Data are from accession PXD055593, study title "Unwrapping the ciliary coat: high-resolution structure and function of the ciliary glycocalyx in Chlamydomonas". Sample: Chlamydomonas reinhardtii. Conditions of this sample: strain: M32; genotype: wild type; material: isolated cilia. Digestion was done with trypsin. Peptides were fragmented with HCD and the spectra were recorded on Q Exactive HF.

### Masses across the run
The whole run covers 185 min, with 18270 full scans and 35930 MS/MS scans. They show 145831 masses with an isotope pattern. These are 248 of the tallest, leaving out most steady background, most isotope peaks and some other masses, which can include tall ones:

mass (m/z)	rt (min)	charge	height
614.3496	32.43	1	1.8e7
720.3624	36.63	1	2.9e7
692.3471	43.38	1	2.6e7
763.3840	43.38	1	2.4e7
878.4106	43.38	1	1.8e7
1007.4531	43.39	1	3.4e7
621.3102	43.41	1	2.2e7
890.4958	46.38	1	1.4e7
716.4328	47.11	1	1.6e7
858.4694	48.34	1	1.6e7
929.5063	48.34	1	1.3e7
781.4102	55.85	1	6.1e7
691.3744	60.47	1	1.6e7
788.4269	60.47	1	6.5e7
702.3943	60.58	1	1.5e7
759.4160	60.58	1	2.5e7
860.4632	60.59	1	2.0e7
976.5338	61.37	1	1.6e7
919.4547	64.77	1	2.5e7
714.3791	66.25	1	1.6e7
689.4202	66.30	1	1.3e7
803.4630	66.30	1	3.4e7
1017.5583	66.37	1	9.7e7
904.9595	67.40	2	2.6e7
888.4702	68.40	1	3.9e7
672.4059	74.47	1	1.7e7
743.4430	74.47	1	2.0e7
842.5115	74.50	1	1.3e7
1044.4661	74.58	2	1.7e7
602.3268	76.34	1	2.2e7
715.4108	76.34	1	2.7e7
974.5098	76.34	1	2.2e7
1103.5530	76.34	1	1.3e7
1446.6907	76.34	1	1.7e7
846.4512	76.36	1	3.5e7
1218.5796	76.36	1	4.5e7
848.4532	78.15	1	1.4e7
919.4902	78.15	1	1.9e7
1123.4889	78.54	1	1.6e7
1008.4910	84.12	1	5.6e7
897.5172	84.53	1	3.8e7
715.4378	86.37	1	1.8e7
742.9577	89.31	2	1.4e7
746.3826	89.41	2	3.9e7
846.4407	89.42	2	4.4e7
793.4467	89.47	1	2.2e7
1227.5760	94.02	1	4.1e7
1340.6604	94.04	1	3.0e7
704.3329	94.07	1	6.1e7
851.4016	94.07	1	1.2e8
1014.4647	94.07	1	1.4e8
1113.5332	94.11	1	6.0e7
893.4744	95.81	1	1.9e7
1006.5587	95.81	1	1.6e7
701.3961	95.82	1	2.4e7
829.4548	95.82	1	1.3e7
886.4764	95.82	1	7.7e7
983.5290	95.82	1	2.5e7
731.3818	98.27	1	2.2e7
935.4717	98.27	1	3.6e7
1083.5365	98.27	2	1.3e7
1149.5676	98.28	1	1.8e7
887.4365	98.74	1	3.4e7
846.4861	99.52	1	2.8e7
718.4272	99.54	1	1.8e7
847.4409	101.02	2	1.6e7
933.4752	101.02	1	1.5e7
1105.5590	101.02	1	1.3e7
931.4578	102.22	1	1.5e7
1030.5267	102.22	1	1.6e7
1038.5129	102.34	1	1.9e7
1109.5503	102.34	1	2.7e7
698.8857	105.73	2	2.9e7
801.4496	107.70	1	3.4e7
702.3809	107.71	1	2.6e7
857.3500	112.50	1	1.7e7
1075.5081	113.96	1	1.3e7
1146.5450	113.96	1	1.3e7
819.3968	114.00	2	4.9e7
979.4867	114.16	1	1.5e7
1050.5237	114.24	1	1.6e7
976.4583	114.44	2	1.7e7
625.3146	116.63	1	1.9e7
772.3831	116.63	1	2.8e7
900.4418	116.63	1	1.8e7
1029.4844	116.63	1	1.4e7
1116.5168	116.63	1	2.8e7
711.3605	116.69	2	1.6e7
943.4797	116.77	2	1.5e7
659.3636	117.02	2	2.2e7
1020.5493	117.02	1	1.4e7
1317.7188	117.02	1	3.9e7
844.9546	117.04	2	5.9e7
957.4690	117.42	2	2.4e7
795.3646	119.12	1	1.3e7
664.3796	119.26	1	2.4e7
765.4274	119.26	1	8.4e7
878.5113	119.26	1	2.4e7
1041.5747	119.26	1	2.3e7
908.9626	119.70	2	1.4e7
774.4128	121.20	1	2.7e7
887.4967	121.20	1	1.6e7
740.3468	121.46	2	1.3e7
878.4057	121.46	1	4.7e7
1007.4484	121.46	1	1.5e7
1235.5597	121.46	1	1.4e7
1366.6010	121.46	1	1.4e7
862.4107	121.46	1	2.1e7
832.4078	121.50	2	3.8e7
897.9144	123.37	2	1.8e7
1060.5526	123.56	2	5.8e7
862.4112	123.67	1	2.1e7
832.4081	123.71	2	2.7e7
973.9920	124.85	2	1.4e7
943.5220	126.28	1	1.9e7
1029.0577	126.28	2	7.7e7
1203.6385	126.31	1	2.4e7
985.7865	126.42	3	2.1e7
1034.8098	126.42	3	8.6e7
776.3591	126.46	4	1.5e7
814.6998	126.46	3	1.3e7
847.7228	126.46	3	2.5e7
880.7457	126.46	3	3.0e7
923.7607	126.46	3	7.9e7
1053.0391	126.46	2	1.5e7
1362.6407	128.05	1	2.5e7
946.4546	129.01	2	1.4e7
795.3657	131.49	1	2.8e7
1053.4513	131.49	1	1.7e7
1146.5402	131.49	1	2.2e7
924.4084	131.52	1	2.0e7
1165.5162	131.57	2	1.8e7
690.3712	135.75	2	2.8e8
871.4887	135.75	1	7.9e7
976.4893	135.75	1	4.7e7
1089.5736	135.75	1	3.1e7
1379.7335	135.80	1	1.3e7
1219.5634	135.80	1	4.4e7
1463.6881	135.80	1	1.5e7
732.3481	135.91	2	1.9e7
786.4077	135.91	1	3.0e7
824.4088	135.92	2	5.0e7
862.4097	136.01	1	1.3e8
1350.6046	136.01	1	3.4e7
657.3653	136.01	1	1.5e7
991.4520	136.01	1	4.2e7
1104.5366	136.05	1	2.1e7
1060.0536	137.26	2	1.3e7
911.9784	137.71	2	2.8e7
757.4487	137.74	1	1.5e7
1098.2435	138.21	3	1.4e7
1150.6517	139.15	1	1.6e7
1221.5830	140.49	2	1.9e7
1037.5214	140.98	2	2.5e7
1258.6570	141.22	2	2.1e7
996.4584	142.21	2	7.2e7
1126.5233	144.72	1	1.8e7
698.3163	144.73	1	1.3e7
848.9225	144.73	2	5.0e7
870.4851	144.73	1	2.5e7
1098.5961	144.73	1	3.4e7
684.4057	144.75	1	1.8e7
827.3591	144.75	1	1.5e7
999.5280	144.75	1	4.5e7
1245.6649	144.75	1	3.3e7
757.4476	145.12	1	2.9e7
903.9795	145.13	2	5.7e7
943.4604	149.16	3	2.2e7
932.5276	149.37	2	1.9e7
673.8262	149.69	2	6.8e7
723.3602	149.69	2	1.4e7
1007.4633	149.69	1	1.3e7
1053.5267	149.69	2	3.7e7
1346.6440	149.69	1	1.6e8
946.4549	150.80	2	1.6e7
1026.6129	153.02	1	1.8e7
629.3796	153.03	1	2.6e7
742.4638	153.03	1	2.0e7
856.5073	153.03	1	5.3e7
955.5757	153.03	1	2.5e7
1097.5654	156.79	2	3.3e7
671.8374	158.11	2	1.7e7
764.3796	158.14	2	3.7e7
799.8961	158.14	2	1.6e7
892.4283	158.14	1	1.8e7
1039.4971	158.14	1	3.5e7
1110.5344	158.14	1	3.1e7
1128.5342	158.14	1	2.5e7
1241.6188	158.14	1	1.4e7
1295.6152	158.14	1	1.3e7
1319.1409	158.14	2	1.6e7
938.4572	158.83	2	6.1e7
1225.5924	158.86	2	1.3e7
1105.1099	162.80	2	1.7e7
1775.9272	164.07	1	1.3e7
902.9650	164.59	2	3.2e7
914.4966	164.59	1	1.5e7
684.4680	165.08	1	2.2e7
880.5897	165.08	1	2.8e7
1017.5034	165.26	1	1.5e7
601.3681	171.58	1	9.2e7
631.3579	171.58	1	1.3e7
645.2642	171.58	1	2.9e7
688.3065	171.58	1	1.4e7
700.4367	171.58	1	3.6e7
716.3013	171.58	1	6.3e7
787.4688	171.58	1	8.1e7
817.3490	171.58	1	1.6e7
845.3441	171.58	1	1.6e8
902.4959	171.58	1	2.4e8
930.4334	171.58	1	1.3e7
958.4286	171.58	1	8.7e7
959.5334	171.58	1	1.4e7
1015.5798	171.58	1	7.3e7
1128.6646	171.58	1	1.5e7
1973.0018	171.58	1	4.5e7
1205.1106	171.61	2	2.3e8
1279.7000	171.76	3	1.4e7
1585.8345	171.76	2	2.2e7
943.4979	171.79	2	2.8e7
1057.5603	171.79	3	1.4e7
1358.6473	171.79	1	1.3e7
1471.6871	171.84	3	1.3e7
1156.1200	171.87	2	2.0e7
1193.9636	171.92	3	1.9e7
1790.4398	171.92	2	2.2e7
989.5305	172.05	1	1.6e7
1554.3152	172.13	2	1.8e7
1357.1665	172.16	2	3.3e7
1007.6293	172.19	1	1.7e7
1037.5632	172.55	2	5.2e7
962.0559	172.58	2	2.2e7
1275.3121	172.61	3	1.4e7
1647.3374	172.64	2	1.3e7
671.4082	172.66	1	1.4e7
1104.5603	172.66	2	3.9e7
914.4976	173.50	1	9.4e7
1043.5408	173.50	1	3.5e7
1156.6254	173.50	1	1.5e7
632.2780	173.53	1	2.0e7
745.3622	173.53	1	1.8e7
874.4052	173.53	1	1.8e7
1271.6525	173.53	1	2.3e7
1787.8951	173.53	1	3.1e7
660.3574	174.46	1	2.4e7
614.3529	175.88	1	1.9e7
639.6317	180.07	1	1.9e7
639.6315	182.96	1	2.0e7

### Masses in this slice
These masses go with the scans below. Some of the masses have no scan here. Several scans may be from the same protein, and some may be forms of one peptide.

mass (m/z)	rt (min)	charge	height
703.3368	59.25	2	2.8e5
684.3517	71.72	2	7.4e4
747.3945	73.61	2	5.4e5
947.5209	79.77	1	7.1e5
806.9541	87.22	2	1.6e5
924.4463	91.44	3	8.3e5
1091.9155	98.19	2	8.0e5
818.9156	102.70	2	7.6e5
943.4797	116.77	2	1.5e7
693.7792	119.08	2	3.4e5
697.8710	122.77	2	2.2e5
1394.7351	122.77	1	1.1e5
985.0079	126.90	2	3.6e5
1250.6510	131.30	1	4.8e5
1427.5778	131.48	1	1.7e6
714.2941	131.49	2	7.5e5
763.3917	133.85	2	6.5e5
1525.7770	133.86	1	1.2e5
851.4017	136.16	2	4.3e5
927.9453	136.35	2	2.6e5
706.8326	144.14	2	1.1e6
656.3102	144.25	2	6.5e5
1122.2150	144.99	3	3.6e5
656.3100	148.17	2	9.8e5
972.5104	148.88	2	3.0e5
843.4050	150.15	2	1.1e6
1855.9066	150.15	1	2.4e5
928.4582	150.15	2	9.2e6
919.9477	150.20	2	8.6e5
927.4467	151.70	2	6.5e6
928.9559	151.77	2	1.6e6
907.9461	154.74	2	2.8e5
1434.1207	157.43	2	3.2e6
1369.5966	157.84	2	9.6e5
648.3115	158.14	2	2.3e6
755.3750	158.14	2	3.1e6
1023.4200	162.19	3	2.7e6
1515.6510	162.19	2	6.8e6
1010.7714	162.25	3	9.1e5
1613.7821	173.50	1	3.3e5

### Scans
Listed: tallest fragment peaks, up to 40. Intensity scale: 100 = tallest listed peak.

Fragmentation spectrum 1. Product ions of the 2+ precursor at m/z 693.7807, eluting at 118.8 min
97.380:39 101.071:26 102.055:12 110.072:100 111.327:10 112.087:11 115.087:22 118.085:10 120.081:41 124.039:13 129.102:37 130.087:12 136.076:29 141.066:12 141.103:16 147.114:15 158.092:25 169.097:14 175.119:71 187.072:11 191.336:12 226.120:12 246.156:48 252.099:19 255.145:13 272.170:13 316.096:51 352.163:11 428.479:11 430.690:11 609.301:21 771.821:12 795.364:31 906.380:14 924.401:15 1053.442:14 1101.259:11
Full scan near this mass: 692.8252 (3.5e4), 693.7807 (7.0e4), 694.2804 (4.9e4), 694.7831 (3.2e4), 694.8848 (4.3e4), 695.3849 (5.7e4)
Best hit: EGM(ox)EEGEFSEAR 99%
Fragment annotation: 102.055 [a1], 112.087 [imm. R-NH3], 120.081 [imm. F], 158.092 [y1-NH3], 175.119 [y1], 187.072 [b2], 246.156 [y2], 316.096 [b3-H2O], 609.301 [y5], 795.364 [y7], 924.401 [y8], 1053.442 [y9]

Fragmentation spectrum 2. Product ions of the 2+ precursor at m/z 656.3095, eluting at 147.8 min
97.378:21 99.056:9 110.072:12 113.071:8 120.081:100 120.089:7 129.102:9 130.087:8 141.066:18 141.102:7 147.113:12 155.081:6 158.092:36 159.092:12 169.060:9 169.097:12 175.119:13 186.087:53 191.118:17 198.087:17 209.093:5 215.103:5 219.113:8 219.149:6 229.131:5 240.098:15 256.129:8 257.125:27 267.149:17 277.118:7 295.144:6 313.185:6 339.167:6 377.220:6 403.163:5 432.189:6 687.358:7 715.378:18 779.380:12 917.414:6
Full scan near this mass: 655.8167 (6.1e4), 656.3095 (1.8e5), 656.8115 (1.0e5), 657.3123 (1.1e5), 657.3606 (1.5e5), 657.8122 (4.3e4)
Best hit: NAAFEPASM(ox)MVK 65%; NAAFEPASMM(ox)VK 5%
Too few site-determining ions to place the modification firmly.
Fragment annotation (first sequence): 120.081 [imm. F], 129.102 [y1-H2O], 130.087 [y1-NH3], 141.102 [internal-PA-CO], 147.113 [y1], 158.092 [a2], 169.060 [b2-NH3], 169.097 [internal-PA], 186.087 [b2], 191.118 [internal-AF-CO], 219.113 [internal-AF], 229.131 [a3], 240.098 [b3-NH3], 256.129 [internal-PAS], 257.125 [b3], 277.118 [internal-FE], 377.220 [y3], 403.163 [internal-PASM(ox)], 715.378 [y7-CH4SO], 779.380 [y7]

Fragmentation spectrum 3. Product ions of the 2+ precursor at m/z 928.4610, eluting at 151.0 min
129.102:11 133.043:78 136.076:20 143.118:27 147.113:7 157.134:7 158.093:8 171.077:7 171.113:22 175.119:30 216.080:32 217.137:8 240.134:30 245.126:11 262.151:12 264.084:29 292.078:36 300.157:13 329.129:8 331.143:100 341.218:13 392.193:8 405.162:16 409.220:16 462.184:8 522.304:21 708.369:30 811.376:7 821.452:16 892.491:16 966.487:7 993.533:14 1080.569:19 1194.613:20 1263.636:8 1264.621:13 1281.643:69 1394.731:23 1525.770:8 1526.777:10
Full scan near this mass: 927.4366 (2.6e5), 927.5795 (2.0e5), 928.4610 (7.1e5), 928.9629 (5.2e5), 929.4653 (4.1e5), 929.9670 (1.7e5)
Best hit: AVC(cam)MISNSTAIGEIFSR 99%
Fragment annotation: 133.043 [imm. C(cam)], 143.118 [a2], 158.093 [y1-NH3], 171.113 [b2], 175.119 [y1], 245.126 [y2-NH3], 262.151 [y2], 264.084 [internal-C(cam)M-CO], 292.078 [internal-C(cam)M], 300.157 [internal-IGE], 331.143 [b3], 392.193 [y3-NH3], 405.162 [internal-C(cam)MI], 409.220 [y3], 462.184 [b4], 522.304 [y4], 708.369 [y6], 821.452 [y7], 892.491 [y8], 993.533 [y9], 1080.569 [y10], 1194.613 [y11], 1263.636 [y12-H2O], 1264.621 [y12-NH3], 1281.643 [y12], 1394.731 [y13], 1525.770 [y14], 1526.777 [y14 iso1]

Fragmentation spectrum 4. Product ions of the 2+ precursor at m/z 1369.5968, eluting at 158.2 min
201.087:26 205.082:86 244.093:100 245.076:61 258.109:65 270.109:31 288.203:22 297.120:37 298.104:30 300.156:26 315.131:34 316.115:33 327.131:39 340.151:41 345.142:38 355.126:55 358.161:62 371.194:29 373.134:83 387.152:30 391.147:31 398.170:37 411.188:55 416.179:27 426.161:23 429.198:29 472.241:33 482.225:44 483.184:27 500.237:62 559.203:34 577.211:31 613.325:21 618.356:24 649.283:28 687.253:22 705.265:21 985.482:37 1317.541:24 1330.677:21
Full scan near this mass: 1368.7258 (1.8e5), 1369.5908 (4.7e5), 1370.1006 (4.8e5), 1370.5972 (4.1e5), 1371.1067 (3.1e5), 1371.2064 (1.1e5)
Best hit: EDLAALEKDFEEVGAESAEGAGEGEGE 90%
Fragment annotation: 201.087 [internal-AE], 205.082 [y2], 244.093 [internal-GEG], 245.076 [b2], 258.109 [internal-GAE], 300.156 [internal-DLA], 315.131 [internal-EGAG], 316.115 [y3-H2O], 340.151 [b3-H2O], 345.142 [internal-GAES], 358.161 [b3], 371.194 [internal-DLAA], 373.134 [y4-H2O], 391.147 [y4], 411.188 [b4-H2O], 429.198 [b4], 472.241 [a5], 482.225 [b5-H2O], 500.237 [b5], 559.203 [y6-H2O], 577.211 [y6], 613.325 [b6], 687.253 [y8-H2O], 705.265 [y8], 985.482 [b9]

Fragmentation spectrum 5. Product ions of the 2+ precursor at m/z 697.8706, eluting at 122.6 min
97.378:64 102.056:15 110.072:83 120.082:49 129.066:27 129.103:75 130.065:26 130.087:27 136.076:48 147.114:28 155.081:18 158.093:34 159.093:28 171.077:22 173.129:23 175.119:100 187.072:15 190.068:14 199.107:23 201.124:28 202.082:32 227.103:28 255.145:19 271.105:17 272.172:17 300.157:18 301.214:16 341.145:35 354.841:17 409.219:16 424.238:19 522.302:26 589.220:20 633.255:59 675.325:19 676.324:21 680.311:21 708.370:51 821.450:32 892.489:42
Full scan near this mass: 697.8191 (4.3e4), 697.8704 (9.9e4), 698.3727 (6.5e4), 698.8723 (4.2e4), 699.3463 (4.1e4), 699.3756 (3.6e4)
Compared with scan 3, the neutral mass is about 461.18 Da lighter. Shared peaks include scan 3's y1, y3, y4, y6, y7 and y8.
Best hit: ISNSTAIGEIFSR 99%
Fragment annotation: 102.056 [imm. E], 120.082 [imm. F], 158.093 [y1-NH3], 173.129 [a2], 175.119 [y1], 201.124 [b2], 300.157 [internal-IGE], 409.219 [y3], 522.302 [y4], 708.370 [y6], 821.450 [y7], 892.489 [y8]

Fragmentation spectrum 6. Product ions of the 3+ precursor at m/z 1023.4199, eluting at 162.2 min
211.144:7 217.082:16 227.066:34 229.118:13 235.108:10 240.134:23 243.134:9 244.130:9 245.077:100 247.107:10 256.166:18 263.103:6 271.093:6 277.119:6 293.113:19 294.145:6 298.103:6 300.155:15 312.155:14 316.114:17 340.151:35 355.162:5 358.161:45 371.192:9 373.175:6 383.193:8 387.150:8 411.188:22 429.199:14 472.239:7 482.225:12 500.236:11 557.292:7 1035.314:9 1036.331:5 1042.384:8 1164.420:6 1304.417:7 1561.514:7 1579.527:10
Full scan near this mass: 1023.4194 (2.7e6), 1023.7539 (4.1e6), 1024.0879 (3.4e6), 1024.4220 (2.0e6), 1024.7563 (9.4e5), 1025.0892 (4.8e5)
Best hit: EDLAALEKDFEEVGAESAEGAGEGEGEEY, carrying a calcium ion in place of two protons (+37.947 Da) at an undetermined site 40%
Fragment annotation: 217.082 [a2], 227.066 [b2-H2O], 229.118 [internal-DL], 235.108 [internal-DF-CO], 243.134 [internal-LE], 244.130 [internal-KD], 245.077 [b2], 256.166 [internal-LAA], 263.103 [internal-DF], 277.119 [internal-FE], 293.113 [y2-H2O], 298.103 [internal-EGE-H2O], 300.155 [internal-DLA], 316.114 [internal-EGE], 340.151 [b3-H2O], 358.161 [b3], 371.192 [internal-DLAA], 411.188 [b4-H2O], 429.199 [b4], 472.239 [a5], 482.225 [b5-H2O], 500.236 [b5], 1035.314 [y10], 1304.417 [y13-H2O], 1561.514 [y16-H2O], 1579.527 [y16]

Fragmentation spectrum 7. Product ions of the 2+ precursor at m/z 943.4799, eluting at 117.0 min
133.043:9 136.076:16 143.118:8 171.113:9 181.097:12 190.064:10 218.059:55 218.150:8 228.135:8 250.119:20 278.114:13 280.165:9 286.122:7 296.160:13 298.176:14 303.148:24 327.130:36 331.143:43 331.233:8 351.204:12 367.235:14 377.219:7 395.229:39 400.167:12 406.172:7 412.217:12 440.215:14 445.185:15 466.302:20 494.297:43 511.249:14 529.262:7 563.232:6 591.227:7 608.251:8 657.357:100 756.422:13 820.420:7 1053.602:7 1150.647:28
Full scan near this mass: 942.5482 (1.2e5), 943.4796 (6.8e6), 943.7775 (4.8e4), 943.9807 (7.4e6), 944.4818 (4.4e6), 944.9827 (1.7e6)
Best hit: C(cam)GINYQPPTVVPGGDLAK 99%
Fragment annotation: 133.043 [a1], 136.076 [imm. Y], 143.118 [internal-GI-CO], 171.113 [internal-GI], 190.064 [a2], 218.059 [b2], 218.150 [y2], 228.135 [internal-IN], 250.119 [internal-NY-CO], 278.114 [internal-NY], 280.165 [internal-PTV-H2O], 296.160 [internal-PPT], 298.176 [internal-PTV], 303.148 [a3], 327.130 [internal-PGGD], 331.143 [b3], 331.233 [y3], 395.229 [internal-PPTV], 406.172 [internal-NYQ], 440.215 [internal-PGGDL], 445.185 [b4], 494.297 [internal-PPTVV], 511.249 [internal-PGGDLA], 591.227 [b5-NH3], 608.251 [b5], 657.357 [y7], 756.422 [y8], 1053.602 [y11], 1150.647 [y12]

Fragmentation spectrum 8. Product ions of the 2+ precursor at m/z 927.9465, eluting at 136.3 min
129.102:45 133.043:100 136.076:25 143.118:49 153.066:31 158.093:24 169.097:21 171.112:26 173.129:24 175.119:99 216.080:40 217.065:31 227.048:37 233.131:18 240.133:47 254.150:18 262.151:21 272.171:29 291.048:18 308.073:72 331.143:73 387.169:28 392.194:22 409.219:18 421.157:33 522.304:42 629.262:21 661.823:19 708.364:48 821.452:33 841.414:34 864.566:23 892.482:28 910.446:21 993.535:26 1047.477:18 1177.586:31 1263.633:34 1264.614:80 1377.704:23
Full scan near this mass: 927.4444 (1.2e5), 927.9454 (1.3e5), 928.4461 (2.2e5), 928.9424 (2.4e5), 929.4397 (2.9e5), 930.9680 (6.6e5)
Relative to scan 3, this peptide measures about 1.03 Da lighter. The peaks in common include scan 3's y1, y2, y3, y4, y6, y7, y8 and y9.
Best hit: AVC(cam)M(ox)ISN(-nh3)STAIGEIFSR 75%
Fragment annotation: 133.043 [imm. C(cam)], 143.118 [a2], 158.093 [y1-NH3], 171.112 [b2], 175.119 [y1], 262.151 [y2], 308.073 [internal-C(cam)M(ox)], 331.143 [b3], 392.194 [y3-NH3], 409.219 [y3], 421.157 [internal-C(cam)M(ox)I], 522.304 [y4], 708.364 [y6], 821.452 [y7], 892.482 [y8], 993.535 [y9], 1177.586 [y11], 1264.614 [y12], 1377.704 [y13]

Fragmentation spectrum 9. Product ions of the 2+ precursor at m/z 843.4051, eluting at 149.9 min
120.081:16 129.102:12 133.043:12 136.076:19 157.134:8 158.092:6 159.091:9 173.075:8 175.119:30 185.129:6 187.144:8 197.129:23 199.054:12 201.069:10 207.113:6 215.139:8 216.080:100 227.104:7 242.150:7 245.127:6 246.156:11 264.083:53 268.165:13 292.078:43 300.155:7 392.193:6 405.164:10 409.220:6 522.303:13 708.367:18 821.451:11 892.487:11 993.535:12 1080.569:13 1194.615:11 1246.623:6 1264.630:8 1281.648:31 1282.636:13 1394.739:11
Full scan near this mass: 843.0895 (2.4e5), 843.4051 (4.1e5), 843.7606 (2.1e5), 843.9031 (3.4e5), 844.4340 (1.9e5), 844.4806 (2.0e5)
Compared with scan 3, this peptide measures about 170.11 Da lighter. The two peak together, so the shorter may have broken off the longer in the ion source. Recurring here: that scan's y6, y7, y8, y9, y10, y11, y12 and y13. Moved by the same mass: scan 3's b4 to 292.078 (b2 here).
Best hit: C(cam)MISNSTAIGEIFSR 99%
Fragment annotation: 120.081 [imm. F], 133.043 [a1], 157.134 [internal-AI-CO], 158.092 [y1-NH3], 175.119 [y1], 185.129 [internal-AI], 242.150 [internal-AIG], 245.127 [y2-NH3], 264.083 [a2], 292.078 [b2], 300.155 [internal-IGE], 392.193 [y3-NH3], 405.164 [b3], 409.220 [y3], 522.303 [y4], 708.367 [y6], 821.451 [y7], 892.487 [y8], 993.535 [y9], 1080.569 [y10], 1194.615 [y11], 1264.630 [y12-NH3], 1281.648 [y12], 1394.739 [y13]

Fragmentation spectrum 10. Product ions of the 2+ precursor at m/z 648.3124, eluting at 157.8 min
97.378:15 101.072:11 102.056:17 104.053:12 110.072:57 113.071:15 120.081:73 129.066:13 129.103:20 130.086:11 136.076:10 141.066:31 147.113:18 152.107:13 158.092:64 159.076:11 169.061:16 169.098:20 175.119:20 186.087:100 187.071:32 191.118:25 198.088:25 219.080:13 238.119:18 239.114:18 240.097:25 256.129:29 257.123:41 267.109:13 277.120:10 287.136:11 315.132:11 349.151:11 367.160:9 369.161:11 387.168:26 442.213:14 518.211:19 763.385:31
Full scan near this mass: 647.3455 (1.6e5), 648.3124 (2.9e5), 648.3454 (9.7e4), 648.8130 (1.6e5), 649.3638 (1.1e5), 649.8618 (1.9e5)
Best hit: NAAFEPASMMVK 70%
Fragment annotation: 102.056 [imm. E], 104.053 [imm. M], 120.081 [imm. F], 129.103 [y1-H2O], 130.086 [y1-NH3], 141.066 [internal-AS-H2O], 147.113 [y1], 158.092 [a2], 159.076 [internal-AS], 169.061 [b2-NH3], 169.098 [internal-PA], 186.087 [b2], 219.080 [internal-SM], 238.119 [internal-PAS-H2O], 239.114 [b3-H2O], 240.097 [b3-NH3], 256.129 [internal-PAS], 257.123 [b3], 277.120 [internal-FE], 387.168 [b4-NH3], 518.211 [internal-PASMM], 763.385 [y7]

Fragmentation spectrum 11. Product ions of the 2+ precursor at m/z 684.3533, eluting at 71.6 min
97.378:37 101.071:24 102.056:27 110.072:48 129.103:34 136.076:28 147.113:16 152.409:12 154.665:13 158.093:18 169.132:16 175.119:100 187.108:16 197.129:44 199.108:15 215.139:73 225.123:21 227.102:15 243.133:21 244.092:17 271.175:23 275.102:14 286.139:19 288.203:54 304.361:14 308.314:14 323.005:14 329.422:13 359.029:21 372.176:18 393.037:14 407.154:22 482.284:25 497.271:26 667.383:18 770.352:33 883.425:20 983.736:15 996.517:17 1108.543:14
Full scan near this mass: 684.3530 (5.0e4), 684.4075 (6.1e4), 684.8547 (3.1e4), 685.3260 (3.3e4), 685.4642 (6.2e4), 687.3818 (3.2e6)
Best hit: EIEILSQNHER 99%
Fragment annotation: 101.071 [imm. Q], 102.056 [a1], 110.072 [imm. H], 158.093 [y1-NH3], 175.119 [y1], 215.139 [a2], 225.123 [b2-H2O], 243.133 [b2], 372.176 [b3], 770.352 [y6], 996.517 [y8], 1108.543 [y9-NH3]

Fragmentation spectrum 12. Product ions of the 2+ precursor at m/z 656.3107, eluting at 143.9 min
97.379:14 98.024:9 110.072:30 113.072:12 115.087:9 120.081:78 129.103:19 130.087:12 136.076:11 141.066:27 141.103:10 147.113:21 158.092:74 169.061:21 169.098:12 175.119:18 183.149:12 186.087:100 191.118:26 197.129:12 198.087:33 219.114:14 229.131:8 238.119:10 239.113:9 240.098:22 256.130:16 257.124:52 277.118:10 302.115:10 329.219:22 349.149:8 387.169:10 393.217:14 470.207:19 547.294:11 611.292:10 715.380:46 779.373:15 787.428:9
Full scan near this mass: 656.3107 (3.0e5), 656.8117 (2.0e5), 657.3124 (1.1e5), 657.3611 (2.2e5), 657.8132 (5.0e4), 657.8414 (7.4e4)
Best hit: NAAFEPASMM(ox)VK 85%; NAAFEPASM(ox)MVK 10%
Too few site-determining ions to place the modification firmly.
Fragment annotation (first sequence): 120.081 [imm. F], 129.103 [y1-H2O], 130.087 [y1-NH3], 141.103 [internal-PA-CO], 147.113 [y1], 158.092 [a2], 169.061 [b2-NH3], 169.098 [internal-PA], 186.087 [b2], 191.118 [internal-AF-CO], 219.114 [internal-AF], 229.131 [a3], 238.119 [internal-PAS-H2O], 239.113 [b3-H2O], 240.098 [b3-NH3], 256.130 [internal-PAS], 257.124 [b3], 277.118 [internal-FE], 329.219 [y3-CH4SO], 387.169 [b4-NH3], 393.217 [y3], 547.294 [y5-CH4SO], 611.292 [y5], 715.380 [y7-CH4SO], 779.373 [y7]

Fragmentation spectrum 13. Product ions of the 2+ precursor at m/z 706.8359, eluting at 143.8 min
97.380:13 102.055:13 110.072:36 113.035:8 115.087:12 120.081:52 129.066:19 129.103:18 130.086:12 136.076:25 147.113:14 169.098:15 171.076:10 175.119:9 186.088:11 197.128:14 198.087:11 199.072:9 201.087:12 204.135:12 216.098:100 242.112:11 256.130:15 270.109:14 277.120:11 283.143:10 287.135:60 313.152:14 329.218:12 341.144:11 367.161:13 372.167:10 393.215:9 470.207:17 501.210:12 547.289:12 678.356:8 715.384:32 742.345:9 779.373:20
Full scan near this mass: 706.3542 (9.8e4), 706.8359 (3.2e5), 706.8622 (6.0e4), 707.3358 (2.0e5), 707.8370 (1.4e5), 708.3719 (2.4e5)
Against scan 12, this peptide measures about 101.05 Da heavier. Recurring here: that scan's y1, y3 and y7. Moved by the same mass: that scan's b2 to 287.135 (b3 here).
Best hit: TNAAFEPASMM(ox)VK 65%; TNAAFEPASM(ox)MVK 10%
Too few site-determining ions to place the modification firmly.
Fragment annotation (first sequence): 102.055 [imm. E], 120.081 [imm. F], 129.103 [y1-H2O], 130.086 [y1-NH3], 147.113 [y1], 169.098 [internal-PA], 186.088 [internal-NA], 198.087 [b2-H2O], 199.072 [b2-NH3], 216.098 [b2], 256.130 [internal-PAS], 270.109 [b3-NH3], 277.120 [internal-FE], 287.135 [b3], 329.218 [y3-CH4SO], 341.144 [b4-NH3], 393.215 [y3], 547.289 [y5-CH4SO], 715.384 [y7-CH4SO], 779.373 [y7]

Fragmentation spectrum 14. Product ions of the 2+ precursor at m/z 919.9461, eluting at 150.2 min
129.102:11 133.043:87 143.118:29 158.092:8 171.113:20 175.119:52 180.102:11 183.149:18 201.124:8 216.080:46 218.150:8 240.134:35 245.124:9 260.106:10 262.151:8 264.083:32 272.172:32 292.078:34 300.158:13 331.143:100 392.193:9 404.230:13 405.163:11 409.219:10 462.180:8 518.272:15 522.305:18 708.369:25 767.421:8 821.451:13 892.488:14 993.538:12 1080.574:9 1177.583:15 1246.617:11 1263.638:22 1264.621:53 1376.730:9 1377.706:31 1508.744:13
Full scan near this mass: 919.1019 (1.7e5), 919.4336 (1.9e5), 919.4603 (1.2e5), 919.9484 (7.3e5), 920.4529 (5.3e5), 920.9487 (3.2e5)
Against scan 3, the neutral mass is about 17.03 Da lighter. Shared peaks include scan 3's y2, y3, y4, y6, y7, y8, y9 and y10. Shifted by that mass: scan 3's y11 to 1177.583, y12 to 1264.621, y13 to 1377.706, y14 to 1508.744.
Best hit: AVC(cam)MISN(-nh3)STAIGEIFSR 75%
Fragment annotation: 133.043 [imm. C(cam)], 143.118 [a2], 158.092 [y1-NH3], 171.113 [b2], 175.119 [y1], 201.124 [internal-IS], 245.124 [y2-NH3], 260.106 [internal-VC(cam)], 262.151 [y2], 264.083 [internal-C(cam)M-CO], 292.078 [internal-C(cam)M], 331.143 [b3], 392.193 [y3-NH3], 405.163 [internal-C(cam)MI], 409.219 [y3], 462.180 [b4], 522.305 [y4], 708.369 [y6], 821.451 [y7], 892.488 [y8], 993.538 [y9], 1080.574 [y10], 1177.583 [y11], 1246.617 [y12-H2O], 1264.621 [y12], 1377.706 [y13], 1508.744 [y14]

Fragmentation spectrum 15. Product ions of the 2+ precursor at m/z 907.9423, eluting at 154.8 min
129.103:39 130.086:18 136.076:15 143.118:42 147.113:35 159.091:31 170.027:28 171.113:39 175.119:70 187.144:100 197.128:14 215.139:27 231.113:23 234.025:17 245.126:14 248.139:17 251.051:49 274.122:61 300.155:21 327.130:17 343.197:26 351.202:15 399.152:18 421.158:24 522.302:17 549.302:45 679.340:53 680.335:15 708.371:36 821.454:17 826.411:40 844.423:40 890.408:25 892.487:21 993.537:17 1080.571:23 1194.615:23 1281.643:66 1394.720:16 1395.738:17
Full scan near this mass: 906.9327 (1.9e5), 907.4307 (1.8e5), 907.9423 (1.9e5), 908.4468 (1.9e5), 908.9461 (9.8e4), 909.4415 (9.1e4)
Compared with scan 3, the neutral mass is about 41.04 Da lighter. The peaks in common include scan 3's y6, y7, y8, y9, y10, y11, y12 and y13. Moved by the same mass: scan 3's b4 to 421.158.
Best hit: AVCM(ox)ISNSTAIGEIFSR 99%
Fragment annotation: 143.118 [a2], 171.113 [b2], 175.119 [y1], 245.126 [y2-NH3], 274.122 [b3], 300.155 [internal-IGE], 343.197 [internal-TAIG], 421.158 [b4], 522.302 [y4], 708.371 [y6], 821.454 [y7], 892.487 [y8], 993.537 [y9], 1080.571 [y10], 1194.615 [y11], 1281.643 [y12], 1394.720 [y13]

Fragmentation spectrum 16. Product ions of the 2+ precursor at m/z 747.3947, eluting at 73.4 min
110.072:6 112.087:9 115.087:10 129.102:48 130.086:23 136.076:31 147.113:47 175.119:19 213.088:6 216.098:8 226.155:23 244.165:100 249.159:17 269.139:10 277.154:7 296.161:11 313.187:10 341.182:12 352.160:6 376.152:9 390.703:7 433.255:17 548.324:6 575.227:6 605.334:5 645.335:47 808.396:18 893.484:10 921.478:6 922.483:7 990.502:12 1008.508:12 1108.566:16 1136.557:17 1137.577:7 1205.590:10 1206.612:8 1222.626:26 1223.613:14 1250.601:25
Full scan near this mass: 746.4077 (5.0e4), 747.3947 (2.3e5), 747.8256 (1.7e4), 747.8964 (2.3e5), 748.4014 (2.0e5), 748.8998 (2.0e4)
Best hit: YLRPDYLSQNPK 99%
Fragment annotation: 112.087 [imm. R-NH3], 129.102 [y1-H2O], 130.086 [y1-NH3], 136.076 [imm. Y], 147.113 [y1], 213.088 [internal-PD], 216.098 [internal-SQ], 226.155 [y2-H2O], 244.165 [y2], 249.159 [a2], 277.154 [b2], 341.182 [y3-NH3], 376.152 [internal-PDY], 433.255 [b3], 645.335 [b5], 808.396 [b6], 893.484 [a7], 921.478 [b7], 922.483 [b7 iso1], 990.502 [b8-H2O], 1008.508 [b8], 1136.557 [b9], 1222.626 [a10], 1250.601 [b10]

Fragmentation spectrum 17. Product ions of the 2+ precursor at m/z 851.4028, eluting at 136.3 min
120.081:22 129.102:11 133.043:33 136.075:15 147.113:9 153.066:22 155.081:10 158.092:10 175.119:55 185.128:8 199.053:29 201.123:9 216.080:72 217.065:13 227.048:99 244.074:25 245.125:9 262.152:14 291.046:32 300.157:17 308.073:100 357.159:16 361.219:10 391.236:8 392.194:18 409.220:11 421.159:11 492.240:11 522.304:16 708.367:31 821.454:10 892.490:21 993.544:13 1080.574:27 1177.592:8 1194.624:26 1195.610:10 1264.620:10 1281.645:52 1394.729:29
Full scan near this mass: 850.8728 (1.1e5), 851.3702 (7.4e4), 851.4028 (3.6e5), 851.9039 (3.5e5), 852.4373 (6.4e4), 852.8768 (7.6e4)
Compared with scan 9, the neutral mass is about 16.00 Da heavier. Recurring here: scan 9's y6, y7, y8, y9, y10, y11, y12 and y13. Moved by the same mass: that scan's b2 to 308.073, b3 to 421.159.
Best hit: C(cam)M(ox)ISNSTAIGEIFSR 99%
Fragment annotation: 120.081 [imm. F], 133.043 [a1], 158.092 [y1-NH3], 175.119 [y1], 185.128 [internal-AI], 201.123 [internal-IS], 244.074 [b2-CH4SO], 245.125 [y2-NH3], 262.152 [y2], 300.157 [internal-IGE], 308.073 [b2], 357.159 [b3-CH4SO], 392.194 [y3-NH3], 409.220 [y3], 421.159 [b3], 522.304 [y4], 708.367 [y6], 821.454 [y7], 892.490 [y8], 993.544 [y9], 1080.574 [y10], 1177.592 [y11-NH3], 1194.624 [y11], 1264.620 [y12-NH3], 1281.645 [y12], 1394.729 [y13]

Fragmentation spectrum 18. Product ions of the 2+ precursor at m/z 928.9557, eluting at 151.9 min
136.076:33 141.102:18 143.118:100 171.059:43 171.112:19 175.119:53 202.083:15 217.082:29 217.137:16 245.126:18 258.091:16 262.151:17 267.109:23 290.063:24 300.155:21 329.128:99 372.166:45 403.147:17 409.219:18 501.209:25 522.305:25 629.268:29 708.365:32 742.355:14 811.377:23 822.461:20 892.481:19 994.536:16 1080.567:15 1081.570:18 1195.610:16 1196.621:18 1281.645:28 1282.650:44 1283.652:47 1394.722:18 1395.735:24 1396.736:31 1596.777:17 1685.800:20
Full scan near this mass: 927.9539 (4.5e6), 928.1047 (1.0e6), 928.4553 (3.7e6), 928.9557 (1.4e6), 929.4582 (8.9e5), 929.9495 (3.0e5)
Best hit: AVC(cam)MISNSTAIGEIFSR isolated at M+1 90%
Fragment annotation: 143.118 [a2], 171.112 [b2], 175.119 [y1], 245.126 [y2-NH3], 262.151 [y2], 300.155 [internal-IGE], 409.219 [y3], 522.305 [y4], 708.365 [y6], 892.481 [y8], 1080.567 [y10], 1081.570 [y10 iso1], 1281.645 [y12], 1282.650 [y12 iso1], 1283.652 [y12 iso2], 1394.722 [y13], 1395.735 [y13 iso1], 1396.736 [y13 iso2], 1685.800 [y15]

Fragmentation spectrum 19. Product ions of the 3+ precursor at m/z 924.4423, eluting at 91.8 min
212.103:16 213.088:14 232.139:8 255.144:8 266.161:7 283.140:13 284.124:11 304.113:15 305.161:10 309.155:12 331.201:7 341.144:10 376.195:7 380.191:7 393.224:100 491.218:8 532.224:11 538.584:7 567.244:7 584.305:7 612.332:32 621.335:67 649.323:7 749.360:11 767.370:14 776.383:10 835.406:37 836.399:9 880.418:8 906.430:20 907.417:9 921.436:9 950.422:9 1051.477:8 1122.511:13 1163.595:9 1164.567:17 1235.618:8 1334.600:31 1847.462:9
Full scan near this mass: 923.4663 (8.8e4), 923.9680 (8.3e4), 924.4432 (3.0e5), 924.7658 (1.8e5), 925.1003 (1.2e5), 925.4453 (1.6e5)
Best hit: HKGDELSPGPGAGAYPDATDWNTASTR 90%
Fragment annotation: 212.103 [internal-GPG], 266.161 [b2], 283.140 [internal-GPGA], 284.124 [b5++], 309.155 [internal-PGPG], 380.191 [internal-PGPGA], 567.244 [b5], 649.323 [y6], 749.360 [b7-H2O], 767.370 [b7], 835.406 [y7], 921.436 [b9], 950.422 [y8], 1051.477 [y9], 1122.511 [y10], 1334.600 [y12]

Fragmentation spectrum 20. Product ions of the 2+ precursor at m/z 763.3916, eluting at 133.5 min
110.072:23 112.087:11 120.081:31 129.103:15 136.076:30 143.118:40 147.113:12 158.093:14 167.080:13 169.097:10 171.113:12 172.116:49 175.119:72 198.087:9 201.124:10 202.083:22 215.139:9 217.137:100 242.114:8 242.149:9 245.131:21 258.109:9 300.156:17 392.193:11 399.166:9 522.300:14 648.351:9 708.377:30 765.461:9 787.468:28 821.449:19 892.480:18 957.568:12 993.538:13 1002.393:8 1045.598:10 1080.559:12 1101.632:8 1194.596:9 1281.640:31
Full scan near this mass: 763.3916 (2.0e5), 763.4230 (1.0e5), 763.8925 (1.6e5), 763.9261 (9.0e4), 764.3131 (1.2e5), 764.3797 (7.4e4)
Relative to scan 5, the neutral mass is about 131.04 Da heavier. Shared peaks include that scan's y1, y4, y6, y7 and y8.
Best hit: MISNSTAIGEIFSR 99%
Fragment annotation: 112.087 [imm. R-NH3], 120.081 [imm. F], 143.118 [internal-IG-CO], 158.093 [y1-NH3], 171.113 [internal-IG], 175.119 [y1], 201.124 [internal-IS], 202.083 [internal-SN], 217.137 [a2], 242.149 [internal-AIG], 245.131 [b2], 300.156 [internal-IGE], 392.193 [y3-NH3], 522.300 [y4], 708.377 [y6], 821.449 [y7], 892.480 [y8], 993.538 [y9], 1080.559 [y10], 1194.596 [y11], 1281.640 [y12]

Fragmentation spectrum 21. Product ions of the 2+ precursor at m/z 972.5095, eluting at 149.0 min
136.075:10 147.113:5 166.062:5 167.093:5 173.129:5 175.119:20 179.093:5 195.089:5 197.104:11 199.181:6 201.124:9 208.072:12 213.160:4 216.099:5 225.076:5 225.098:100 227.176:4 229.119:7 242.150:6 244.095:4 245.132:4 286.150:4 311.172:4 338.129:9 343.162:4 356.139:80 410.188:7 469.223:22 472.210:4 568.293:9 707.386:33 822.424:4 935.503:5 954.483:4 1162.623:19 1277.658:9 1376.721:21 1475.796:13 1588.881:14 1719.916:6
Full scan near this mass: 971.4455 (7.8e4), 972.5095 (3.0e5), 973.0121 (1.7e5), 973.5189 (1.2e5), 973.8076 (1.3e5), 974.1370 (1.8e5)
Best hit: SHMLVVDNLLDLQYQR 99%
Fragment annotation: 136.075 [imm. Y], 175.119 [y1], 197.104 [a2], 199.181 [internal-LL-CO], 201.124 [internal-LD-CO], 213.160 [internal-LV], 225.098 [b2], 227.176 [internal-LL], 229.119 [internal-LD], 242.150 [internal-LQ], 245.132 [internal-ML], 286.150 [y2-NH3], 338.129 [b3-H2O], 343.162 [internal-DNL], 356.139 [b3], 469.223 [b4], 568.293 [b5], 707.386 [y5], 822.424 [y6], 935.503 [y7], 1162.623 [y9], 1277.658 [y10], 1376.721 [y11], 1475.796 [y12], 1588.881 [y13], 1719.916 [y14]

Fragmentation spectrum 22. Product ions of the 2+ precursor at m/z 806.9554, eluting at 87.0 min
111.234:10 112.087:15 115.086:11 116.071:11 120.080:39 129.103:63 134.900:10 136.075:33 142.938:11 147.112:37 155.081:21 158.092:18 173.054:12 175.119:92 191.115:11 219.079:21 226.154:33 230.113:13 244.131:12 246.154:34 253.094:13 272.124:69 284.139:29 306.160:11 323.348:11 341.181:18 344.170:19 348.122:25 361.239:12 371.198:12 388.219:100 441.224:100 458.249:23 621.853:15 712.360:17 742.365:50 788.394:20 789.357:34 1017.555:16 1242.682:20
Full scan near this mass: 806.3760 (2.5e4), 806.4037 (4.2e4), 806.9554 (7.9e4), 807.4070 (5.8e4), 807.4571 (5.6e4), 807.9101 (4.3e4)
Best hit: GDVVPKDVNASVATIK 90%
Fragment annotation: 129.103 [y1-H2O], 147.112 [y1], 173.054 [b2], 244.131 [a3], 272.124 [b3], 361.239 [y3], 371.198 [b4], 621.853 [y12++], 1017.555 [y10], 1242.682 [y12]

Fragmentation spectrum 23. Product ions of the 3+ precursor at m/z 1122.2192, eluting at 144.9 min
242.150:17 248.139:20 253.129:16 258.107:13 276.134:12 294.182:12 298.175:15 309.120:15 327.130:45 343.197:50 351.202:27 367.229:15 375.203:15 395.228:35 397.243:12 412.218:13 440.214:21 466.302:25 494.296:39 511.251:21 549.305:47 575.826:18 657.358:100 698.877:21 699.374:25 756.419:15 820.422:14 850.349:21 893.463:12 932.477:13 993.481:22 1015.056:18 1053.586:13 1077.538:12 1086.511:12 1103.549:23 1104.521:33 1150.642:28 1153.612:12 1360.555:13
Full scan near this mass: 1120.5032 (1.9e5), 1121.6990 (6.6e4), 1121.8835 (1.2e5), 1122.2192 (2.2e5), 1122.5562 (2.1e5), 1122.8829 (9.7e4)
Relative to scan 7, the neutral mass is about 1478.69 Da heavier. Shared peaks include scan 7's y7, y8, y11 and y12.
Best hit: IQFVDWC(cam)PTGFKC(cam)GINYQPPTVVPGGDLAK 60%
Fragment annotation: 242.150 [b2], 298.175 [internal-PTV], 327.130 [internal-PGGD], 375.203 [internal-QFV], 395.228 [internal-PPTV], 397.243 [internal-PTVV], 440.214 [internal-PGGDL], 494.296 [internal-PPTVV], 511.251 [internal-PGGDLA], 575.826 [y12++], 657.358 [y7], 756.419 [y8], 1053.586 [y11], 1150.642 [y12]

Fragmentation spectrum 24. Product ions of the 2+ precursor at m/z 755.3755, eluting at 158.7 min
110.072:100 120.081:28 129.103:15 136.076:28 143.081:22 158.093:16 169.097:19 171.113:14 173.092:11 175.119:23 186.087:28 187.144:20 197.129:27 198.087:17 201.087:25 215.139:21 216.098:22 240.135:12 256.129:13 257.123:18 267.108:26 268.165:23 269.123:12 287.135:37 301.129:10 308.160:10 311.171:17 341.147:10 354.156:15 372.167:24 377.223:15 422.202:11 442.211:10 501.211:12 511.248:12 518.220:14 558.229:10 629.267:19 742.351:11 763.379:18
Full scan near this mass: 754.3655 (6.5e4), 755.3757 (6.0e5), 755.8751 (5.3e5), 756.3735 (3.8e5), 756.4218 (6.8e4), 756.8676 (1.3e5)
Best hit: ITNAAFEPASMMVK 60%
Fragment annotation: 120.081 [imm. F], 129.103 [y1-H2O], 187.144 [a2], 197.129 [b2-H2O], 215.139 [b2], 311.171 [b3-H2O], 377.223 [y3], 511.248 [y9-H2O++], 763.379 [y7]

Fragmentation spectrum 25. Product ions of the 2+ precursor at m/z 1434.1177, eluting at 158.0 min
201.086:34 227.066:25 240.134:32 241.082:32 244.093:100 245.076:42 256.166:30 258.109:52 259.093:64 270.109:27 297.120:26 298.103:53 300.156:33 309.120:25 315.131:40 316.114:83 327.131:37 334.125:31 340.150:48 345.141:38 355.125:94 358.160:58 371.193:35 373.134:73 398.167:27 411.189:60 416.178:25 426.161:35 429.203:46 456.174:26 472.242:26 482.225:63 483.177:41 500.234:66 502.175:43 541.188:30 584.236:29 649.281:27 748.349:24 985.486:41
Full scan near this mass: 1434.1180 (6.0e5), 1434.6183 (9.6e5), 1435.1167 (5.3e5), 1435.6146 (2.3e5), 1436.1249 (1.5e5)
Against scan 4, this peptide measures about 129.04 Da heavier. Recurring here: that scan's b2, b3, b4, b5 and b9. Moved by the same mass: scan 4's y2 to 334.125 (y3 here).
Best hit: EDLAALEKDFEEVGAESAEGAGEGEGEE 60%
Fragment annotation: 227.066 [b2-H2O], 244.093 [internal-GEG], 245.076 [b2], 256.166 [internal-LAA], 258.109 [internal-GAE], 259.093 [y2-H2O], 300.156 [internal-DLA], 315.131 [internal-EGAG], 316.114 [y3-H2O], 334.125 [y3], 340.150 [b3-H2O], 345.141 [internal-GAES], 358.160 [b3], 371.193 [internal-DLAA], 373.134 [internal-GEGE], 411.189 [b4-H2O], 429.203 [b4], 472.242 [a5], 482.225 [b5-H2O], 500.234 [b5], 502.175 [y5-H2O], 985.486 [b9]

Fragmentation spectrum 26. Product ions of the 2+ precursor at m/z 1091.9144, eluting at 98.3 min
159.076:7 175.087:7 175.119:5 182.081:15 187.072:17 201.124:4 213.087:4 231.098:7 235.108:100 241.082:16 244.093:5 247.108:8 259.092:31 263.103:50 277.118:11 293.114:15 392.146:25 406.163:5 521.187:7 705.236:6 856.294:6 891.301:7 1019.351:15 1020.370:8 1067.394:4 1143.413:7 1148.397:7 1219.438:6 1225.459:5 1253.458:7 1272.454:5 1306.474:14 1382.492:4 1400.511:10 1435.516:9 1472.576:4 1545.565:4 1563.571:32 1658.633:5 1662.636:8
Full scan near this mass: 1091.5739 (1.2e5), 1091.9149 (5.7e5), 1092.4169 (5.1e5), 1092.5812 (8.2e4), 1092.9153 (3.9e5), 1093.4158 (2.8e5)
Best hit: DFEEVGAESAEGAGEGEGEEY with a sodium ion in place of a proton (+21.982 Da) (unlocalised) 90%
Fragment annotation: 159.076 [internal-SA], 182.081 [y1], 187.072 [internal-EG], 231.098 [internal-EE-CO], 235.108 [a2], 241.082 [internal-EE-H2O], 244.093 [internal-GEG], 259.092 [internal-EE], 263.103 [b2], 277.118 [internal-FE], 293.114 [y2-H2O], 392.146 [b3], 406.163 [internal-FEE], 521.187 [b4], 705.236 [y6], 891.301 [y8], 1019.351 [y10], 1148.397 [y11], 1219.438 [y12], 1306.474 [y13], 1435.516 [y14], 1545.565 [y16-H2O], 1563.571 [y16], 1662.636 [y17]

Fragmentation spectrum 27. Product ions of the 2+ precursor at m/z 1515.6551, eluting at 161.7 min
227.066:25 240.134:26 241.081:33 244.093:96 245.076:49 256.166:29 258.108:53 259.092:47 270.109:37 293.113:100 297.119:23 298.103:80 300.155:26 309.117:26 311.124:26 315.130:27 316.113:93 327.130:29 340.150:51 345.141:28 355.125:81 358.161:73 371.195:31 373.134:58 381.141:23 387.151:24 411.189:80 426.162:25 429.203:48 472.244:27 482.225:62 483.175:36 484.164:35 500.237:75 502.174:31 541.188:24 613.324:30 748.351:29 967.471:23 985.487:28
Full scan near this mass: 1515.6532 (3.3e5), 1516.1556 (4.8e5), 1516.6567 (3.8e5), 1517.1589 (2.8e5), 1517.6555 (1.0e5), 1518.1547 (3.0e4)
Relative to scan 4, the neutral mass is about 292.12 Da heavier. Shared peaks include that scan's b2, b3, b4, b5, b6 and b9.
Best hit: EDLAALEKDFEEVGAESAEGAGEGEGEEY 90%
Fragment annotation: 227.066 [b2-H2O], 244.093 [internal-GEG], 245.076 [b2], 256.166 [internal-LAA], 258.108 [internal-GAE], 293.113 [y2-H2O], 298.103 [internal-EGE-H2O], 300.155 [internal-DLA], 311.124 [y2], 315.130 [internal-EGAG], 316.113 [internal-EGE], 340.150 [b3-H2O], 345.141 [internal-GAES], 358.161 [b3], 371.195 [internal-DLAA], 373.134 [internal-GEGE], 411.189 [b4-H2O], 429.203 [b4], 472.244 [a5], 482.225 [b5-H2O], 500.237 [b5], 613.324 [b6], 967.471 [b9-H2O], 985.487 [b9]

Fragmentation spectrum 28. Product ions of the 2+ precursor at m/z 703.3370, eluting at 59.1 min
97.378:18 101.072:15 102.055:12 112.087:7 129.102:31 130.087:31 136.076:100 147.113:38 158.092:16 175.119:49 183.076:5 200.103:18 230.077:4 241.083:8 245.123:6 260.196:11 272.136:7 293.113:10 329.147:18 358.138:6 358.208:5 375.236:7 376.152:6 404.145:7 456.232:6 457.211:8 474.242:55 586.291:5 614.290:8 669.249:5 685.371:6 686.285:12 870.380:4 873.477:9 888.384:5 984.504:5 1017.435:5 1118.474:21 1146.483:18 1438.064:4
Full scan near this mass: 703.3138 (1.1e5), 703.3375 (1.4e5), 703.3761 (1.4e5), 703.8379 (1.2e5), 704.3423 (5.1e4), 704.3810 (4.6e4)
Best hit: (pyro)-QEYEAQREEIK 99%
Fragment annotation: 101.072 [imm. Q], 102.055 [imm. E], 112.087 [imm. R-NH3], 129.102 [y1-H2O], 130.087 [y1-NH3], 136.076 [imm. Y], 147.113 [y1], 200.103 [internal-AQ], 241.083 [b2], 260.196 [y2], 293.113 [internal-EY], 329.147 [internal-EAQ], 376.152 [a3], 404.145 [b3], 870.380 [b7-H2O], 873.477 [y7], 888.384 [b7], 984.504 [y8-H2O], 1017.435 [b8], 1118.474 [a9], 1146.483 [b9]

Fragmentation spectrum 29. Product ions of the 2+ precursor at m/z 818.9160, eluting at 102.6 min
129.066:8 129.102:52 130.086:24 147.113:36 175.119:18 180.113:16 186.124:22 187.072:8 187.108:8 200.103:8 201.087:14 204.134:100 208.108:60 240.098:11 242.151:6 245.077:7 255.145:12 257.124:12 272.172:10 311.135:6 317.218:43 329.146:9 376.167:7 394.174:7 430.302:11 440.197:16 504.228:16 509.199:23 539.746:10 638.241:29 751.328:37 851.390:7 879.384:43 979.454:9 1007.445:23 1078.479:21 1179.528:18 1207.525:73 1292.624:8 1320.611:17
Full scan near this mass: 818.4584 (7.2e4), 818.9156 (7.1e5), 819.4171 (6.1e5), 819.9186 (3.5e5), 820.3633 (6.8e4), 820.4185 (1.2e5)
Best hit: QPGED(-h2o)ELQQAEILGK 25%; QPGEDELQQAE(-h2o)ILGK 20%; QPGEDE(-h2o)LQQAEILGK 20%; QPGE(-h2o)DELQQAEILGK 15%
Too few site-determining ions to place the modification firmly.
Fragment annotation (first sequence): 129.102 [y1-H2O], 130.086 [y1-NH3], 147.113 [y1], 186.124 [y2-H2O], 187.072 [internal-GE], 187.108 [y2-NH3], 200.103 [internal-QA], 201.087 [internal-AE], 204.134 [y2], 208.108 [b2-H2O], 242.151 [internal-LQ], 255.145 [a3], 257.124 [internal-QQ], 311.135 [internal-QAE-H2O], 317.218 [y3], 329.146 [internal-QAE], 394.174 [b4-H2O], 430.302 [y4], 509.199 [b5], 638.241 [b6], 751.328 [b7], 851.390 [a8], 879.384 [b8], 979.454 [a9], 1007.445 [b9], 1078.479 [b10], 1179.528 [a11], 1207.525 [b11], 1320.611 [b12]

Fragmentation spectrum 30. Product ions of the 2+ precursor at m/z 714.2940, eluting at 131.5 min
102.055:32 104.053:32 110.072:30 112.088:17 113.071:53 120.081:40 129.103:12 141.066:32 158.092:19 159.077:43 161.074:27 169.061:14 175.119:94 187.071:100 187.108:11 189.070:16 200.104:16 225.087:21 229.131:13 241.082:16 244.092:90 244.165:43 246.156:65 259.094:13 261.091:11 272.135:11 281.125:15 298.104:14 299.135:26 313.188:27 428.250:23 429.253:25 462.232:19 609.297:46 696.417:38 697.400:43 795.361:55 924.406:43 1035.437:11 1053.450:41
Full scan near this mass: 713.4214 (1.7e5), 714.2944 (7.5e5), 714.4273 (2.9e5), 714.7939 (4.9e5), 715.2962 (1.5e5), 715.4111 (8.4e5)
Relative to scan 1, the neutral mass is about 41.03 Da heavier. Recurring here: scan 1's y1, y2, y5, y7, y8 and y9.
Best hit: GEGMEEGEFSEAR 99%
Fragment annotation: 102.055 [imm. E], 104.053 [imm. M], 112.088 [imm. R-NH3], 120.081 [imm. F], 158.092 [y1-NH3], 159.077 [a2], 161.074 [internal-GM-CO], 169.061 [b2-H2O], 175.119 [y1], 187.071 [b2], 189.070 [internal-GM], 229.131 [y2-NH3], 241.082 [internal-EE-H2O], 244.092 [b3], 246.156 [y2], 259.094 [internal-EE], 261.091 [internal-ME], 462.232 [y4], 609.297 [y5], 795.361 [y7], 924.406 [y8], 1035.437 [y9-H2O], 1053.450 [y9]

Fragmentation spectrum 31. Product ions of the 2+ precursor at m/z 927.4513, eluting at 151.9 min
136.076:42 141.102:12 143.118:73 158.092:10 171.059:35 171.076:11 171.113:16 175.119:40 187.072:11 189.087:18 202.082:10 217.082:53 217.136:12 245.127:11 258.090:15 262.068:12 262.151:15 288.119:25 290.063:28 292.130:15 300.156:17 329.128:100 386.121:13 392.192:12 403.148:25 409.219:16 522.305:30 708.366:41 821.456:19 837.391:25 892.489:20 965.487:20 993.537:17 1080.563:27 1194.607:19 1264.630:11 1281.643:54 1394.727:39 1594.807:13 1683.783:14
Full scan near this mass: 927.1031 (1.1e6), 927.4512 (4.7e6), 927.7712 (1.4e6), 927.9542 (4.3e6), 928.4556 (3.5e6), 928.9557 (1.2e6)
Best hit: not identified

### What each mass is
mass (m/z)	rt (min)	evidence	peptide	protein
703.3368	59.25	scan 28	(pyro)-QEYEAQREEIK	DRC2
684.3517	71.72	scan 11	EIEILSQNHER	DRC2
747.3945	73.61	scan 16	YLRPDYLSQNPK	Uncharacterized protein (A0A2K3DGA2)
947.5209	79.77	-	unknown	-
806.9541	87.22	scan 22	GDVVPKDVNASVATIK	TUBA1 (or a close relative)
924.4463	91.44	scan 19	HKGDELSPGPGAGAYPDATDWNTASTR	Uncharacterized protein (A0A2K3DGA2)
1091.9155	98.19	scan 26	DFEEVGAESAEGAGEGEGEEY with a sodium ion in place of a proton (+21.982 Da); the site is not settled	TUBA1 (or a close relative)
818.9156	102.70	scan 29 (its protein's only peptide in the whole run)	QPGED(-h2o)ELQQAEILGK (site uncertain)	NAD(P)H dehydrogenase (quinone) (Q19VH4) (rests on one peptide)
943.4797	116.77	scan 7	C(cam)GINYQPPTVVPGGDLAK	TUBA1
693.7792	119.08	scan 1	EGM(ox)EEGEFSEAR	TUBA1 (or a close relative)
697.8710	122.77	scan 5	ISNSTAIGEIFSR	TUBA1 (or a close relative)
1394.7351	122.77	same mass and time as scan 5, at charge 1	ISNSTAIGEIFSR	TUBA1 (or a close relative)
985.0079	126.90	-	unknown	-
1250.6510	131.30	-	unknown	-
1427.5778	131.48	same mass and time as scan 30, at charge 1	GEGMEEGEFSEAR	TUBA1 (or a close relative)
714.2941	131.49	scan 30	GEGMEEGEFSEAR	TUBA1 (or a close relative)
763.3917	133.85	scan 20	MISNSTAIGEIFSR	TUBA1 (or a close relative)
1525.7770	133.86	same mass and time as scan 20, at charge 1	MISNSTAIGEIFSR	TUBA1 (or a close relative)
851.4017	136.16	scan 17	C(cam)M(ox)ISNSTAIGEIFSR	TUBA1 (or a close relative)
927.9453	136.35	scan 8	AVC(cam)M(ox)ISN(-nh3)STAIGEIFSR (uncertain)	TUBA1 (or a close relative), if the peptide is right
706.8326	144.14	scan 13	TNAAFEPASMM(ox)VK (uncertain)	TUBA1 (or a close relative), if the peptide is right
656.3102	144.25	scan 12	NAAFEPASMM(ox)VK (site uncertain)	TUBA1 (or a close relative)
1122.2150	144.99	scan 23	IQFVDWC(cam)PTGFKC(cam)GINYQPPTVVPGGDLAK (uncertain)	TUBA1, if the peptide is right
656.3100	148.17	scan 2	NAAFEPASM(ox)MVK (uncertain)	TUBA1 (or a close relative), if the peptide is right
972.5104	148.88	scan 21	SHMLVVDNLLDLQYQR	DRC2
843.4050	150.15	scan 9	C(cam)MISNSTAIGEIFSR	TUBA1 (or a close relative)
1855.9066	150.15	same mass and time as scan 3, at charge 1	AVC(cam)MISNSTAIGEIFSR	TUBA1 (or a close relative)
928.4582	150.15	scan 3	AVC(cam)MISNSTAIGEIFSR	TUBA1 (or a close relative)
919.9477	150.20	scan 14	AVC(cam)MISN(-nh3)STAIGEIFSR (uncertain)	TUBA1 (or a close relative), if the peptide is right
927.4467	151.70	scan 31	unknown	-
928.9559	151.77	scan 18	AVC(cam)MISNSTAIGEIFSR isolated at M+1	TUBA1 (or a close relative)
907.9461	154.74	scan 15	AVCM(ox)ISNSTAIGEIFSR	TUBA1 (or a close relative)
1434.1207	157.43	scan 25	EDLAALEKDFEEVGAESAEGAGEGEGEE (uncertain)	TUBA1 (or a close relative), if the peptide is right
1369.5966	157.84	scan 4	EDLAALEKDFEEVGAESAEGAGEGEGE	TUBA1 (or a close relative)
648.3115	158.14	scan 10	NAAFEPASMMVK (uncertain)	TUBA1 (or a close relative), if the peptide is right
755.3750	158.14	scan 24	ITNAAFEPASMMVK (uncertain)	TUBA1 (or a close relative), if the peptide is right
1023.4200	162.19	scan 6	EDLAALEKDFEEVGAESAEGAGEGEGEEY with a calcium ion in place of two protons (+37.947 Da) (unlocalised) (only a guess)	TUBA1 (or a close relative), if the peptide is right
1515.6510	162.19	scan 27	EDLAALEKDFEEVGAESAEGAGEGEGEEY	TUBA1 (or a close relative)
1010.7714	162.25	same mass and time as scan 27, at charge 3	EDLAALEKDFEEVGAESAEGAGEGEGEEY	TUBA1 (or a close relative)
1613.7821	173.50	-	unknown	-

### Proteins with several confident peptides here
- Scans 1, 3, 4, 5, 7, 9, 12, 15, 17, 18, 20, 22, 26, 27 and 30: 12 peptides of Tubulin alpha-1 chain (TUBA1, P09204). These scans cover residues 293-304, 321-336, 353-370, 374-390 and 410-451 of its 451 residues. 11 of the peptides could also come from a close relative. Scans 2, 6, 8, 10, 13, 14, 23, 24 and 25 may belong here too.
- Scans 11, 21 and 28: 3 peptides of Dynein regulatory complex subunit 2 (DRC2, A8JB22). These scans cover residues 86-96, 125-140 and 197-207 of its 573 residues.
- Scans 16 and 19: 2 peptides of Uncharacterized protein (CHLRE_08g358561v5, A0A2K3DGA2). These scans cover residues 25-51 and 75-86 of its 253 residues.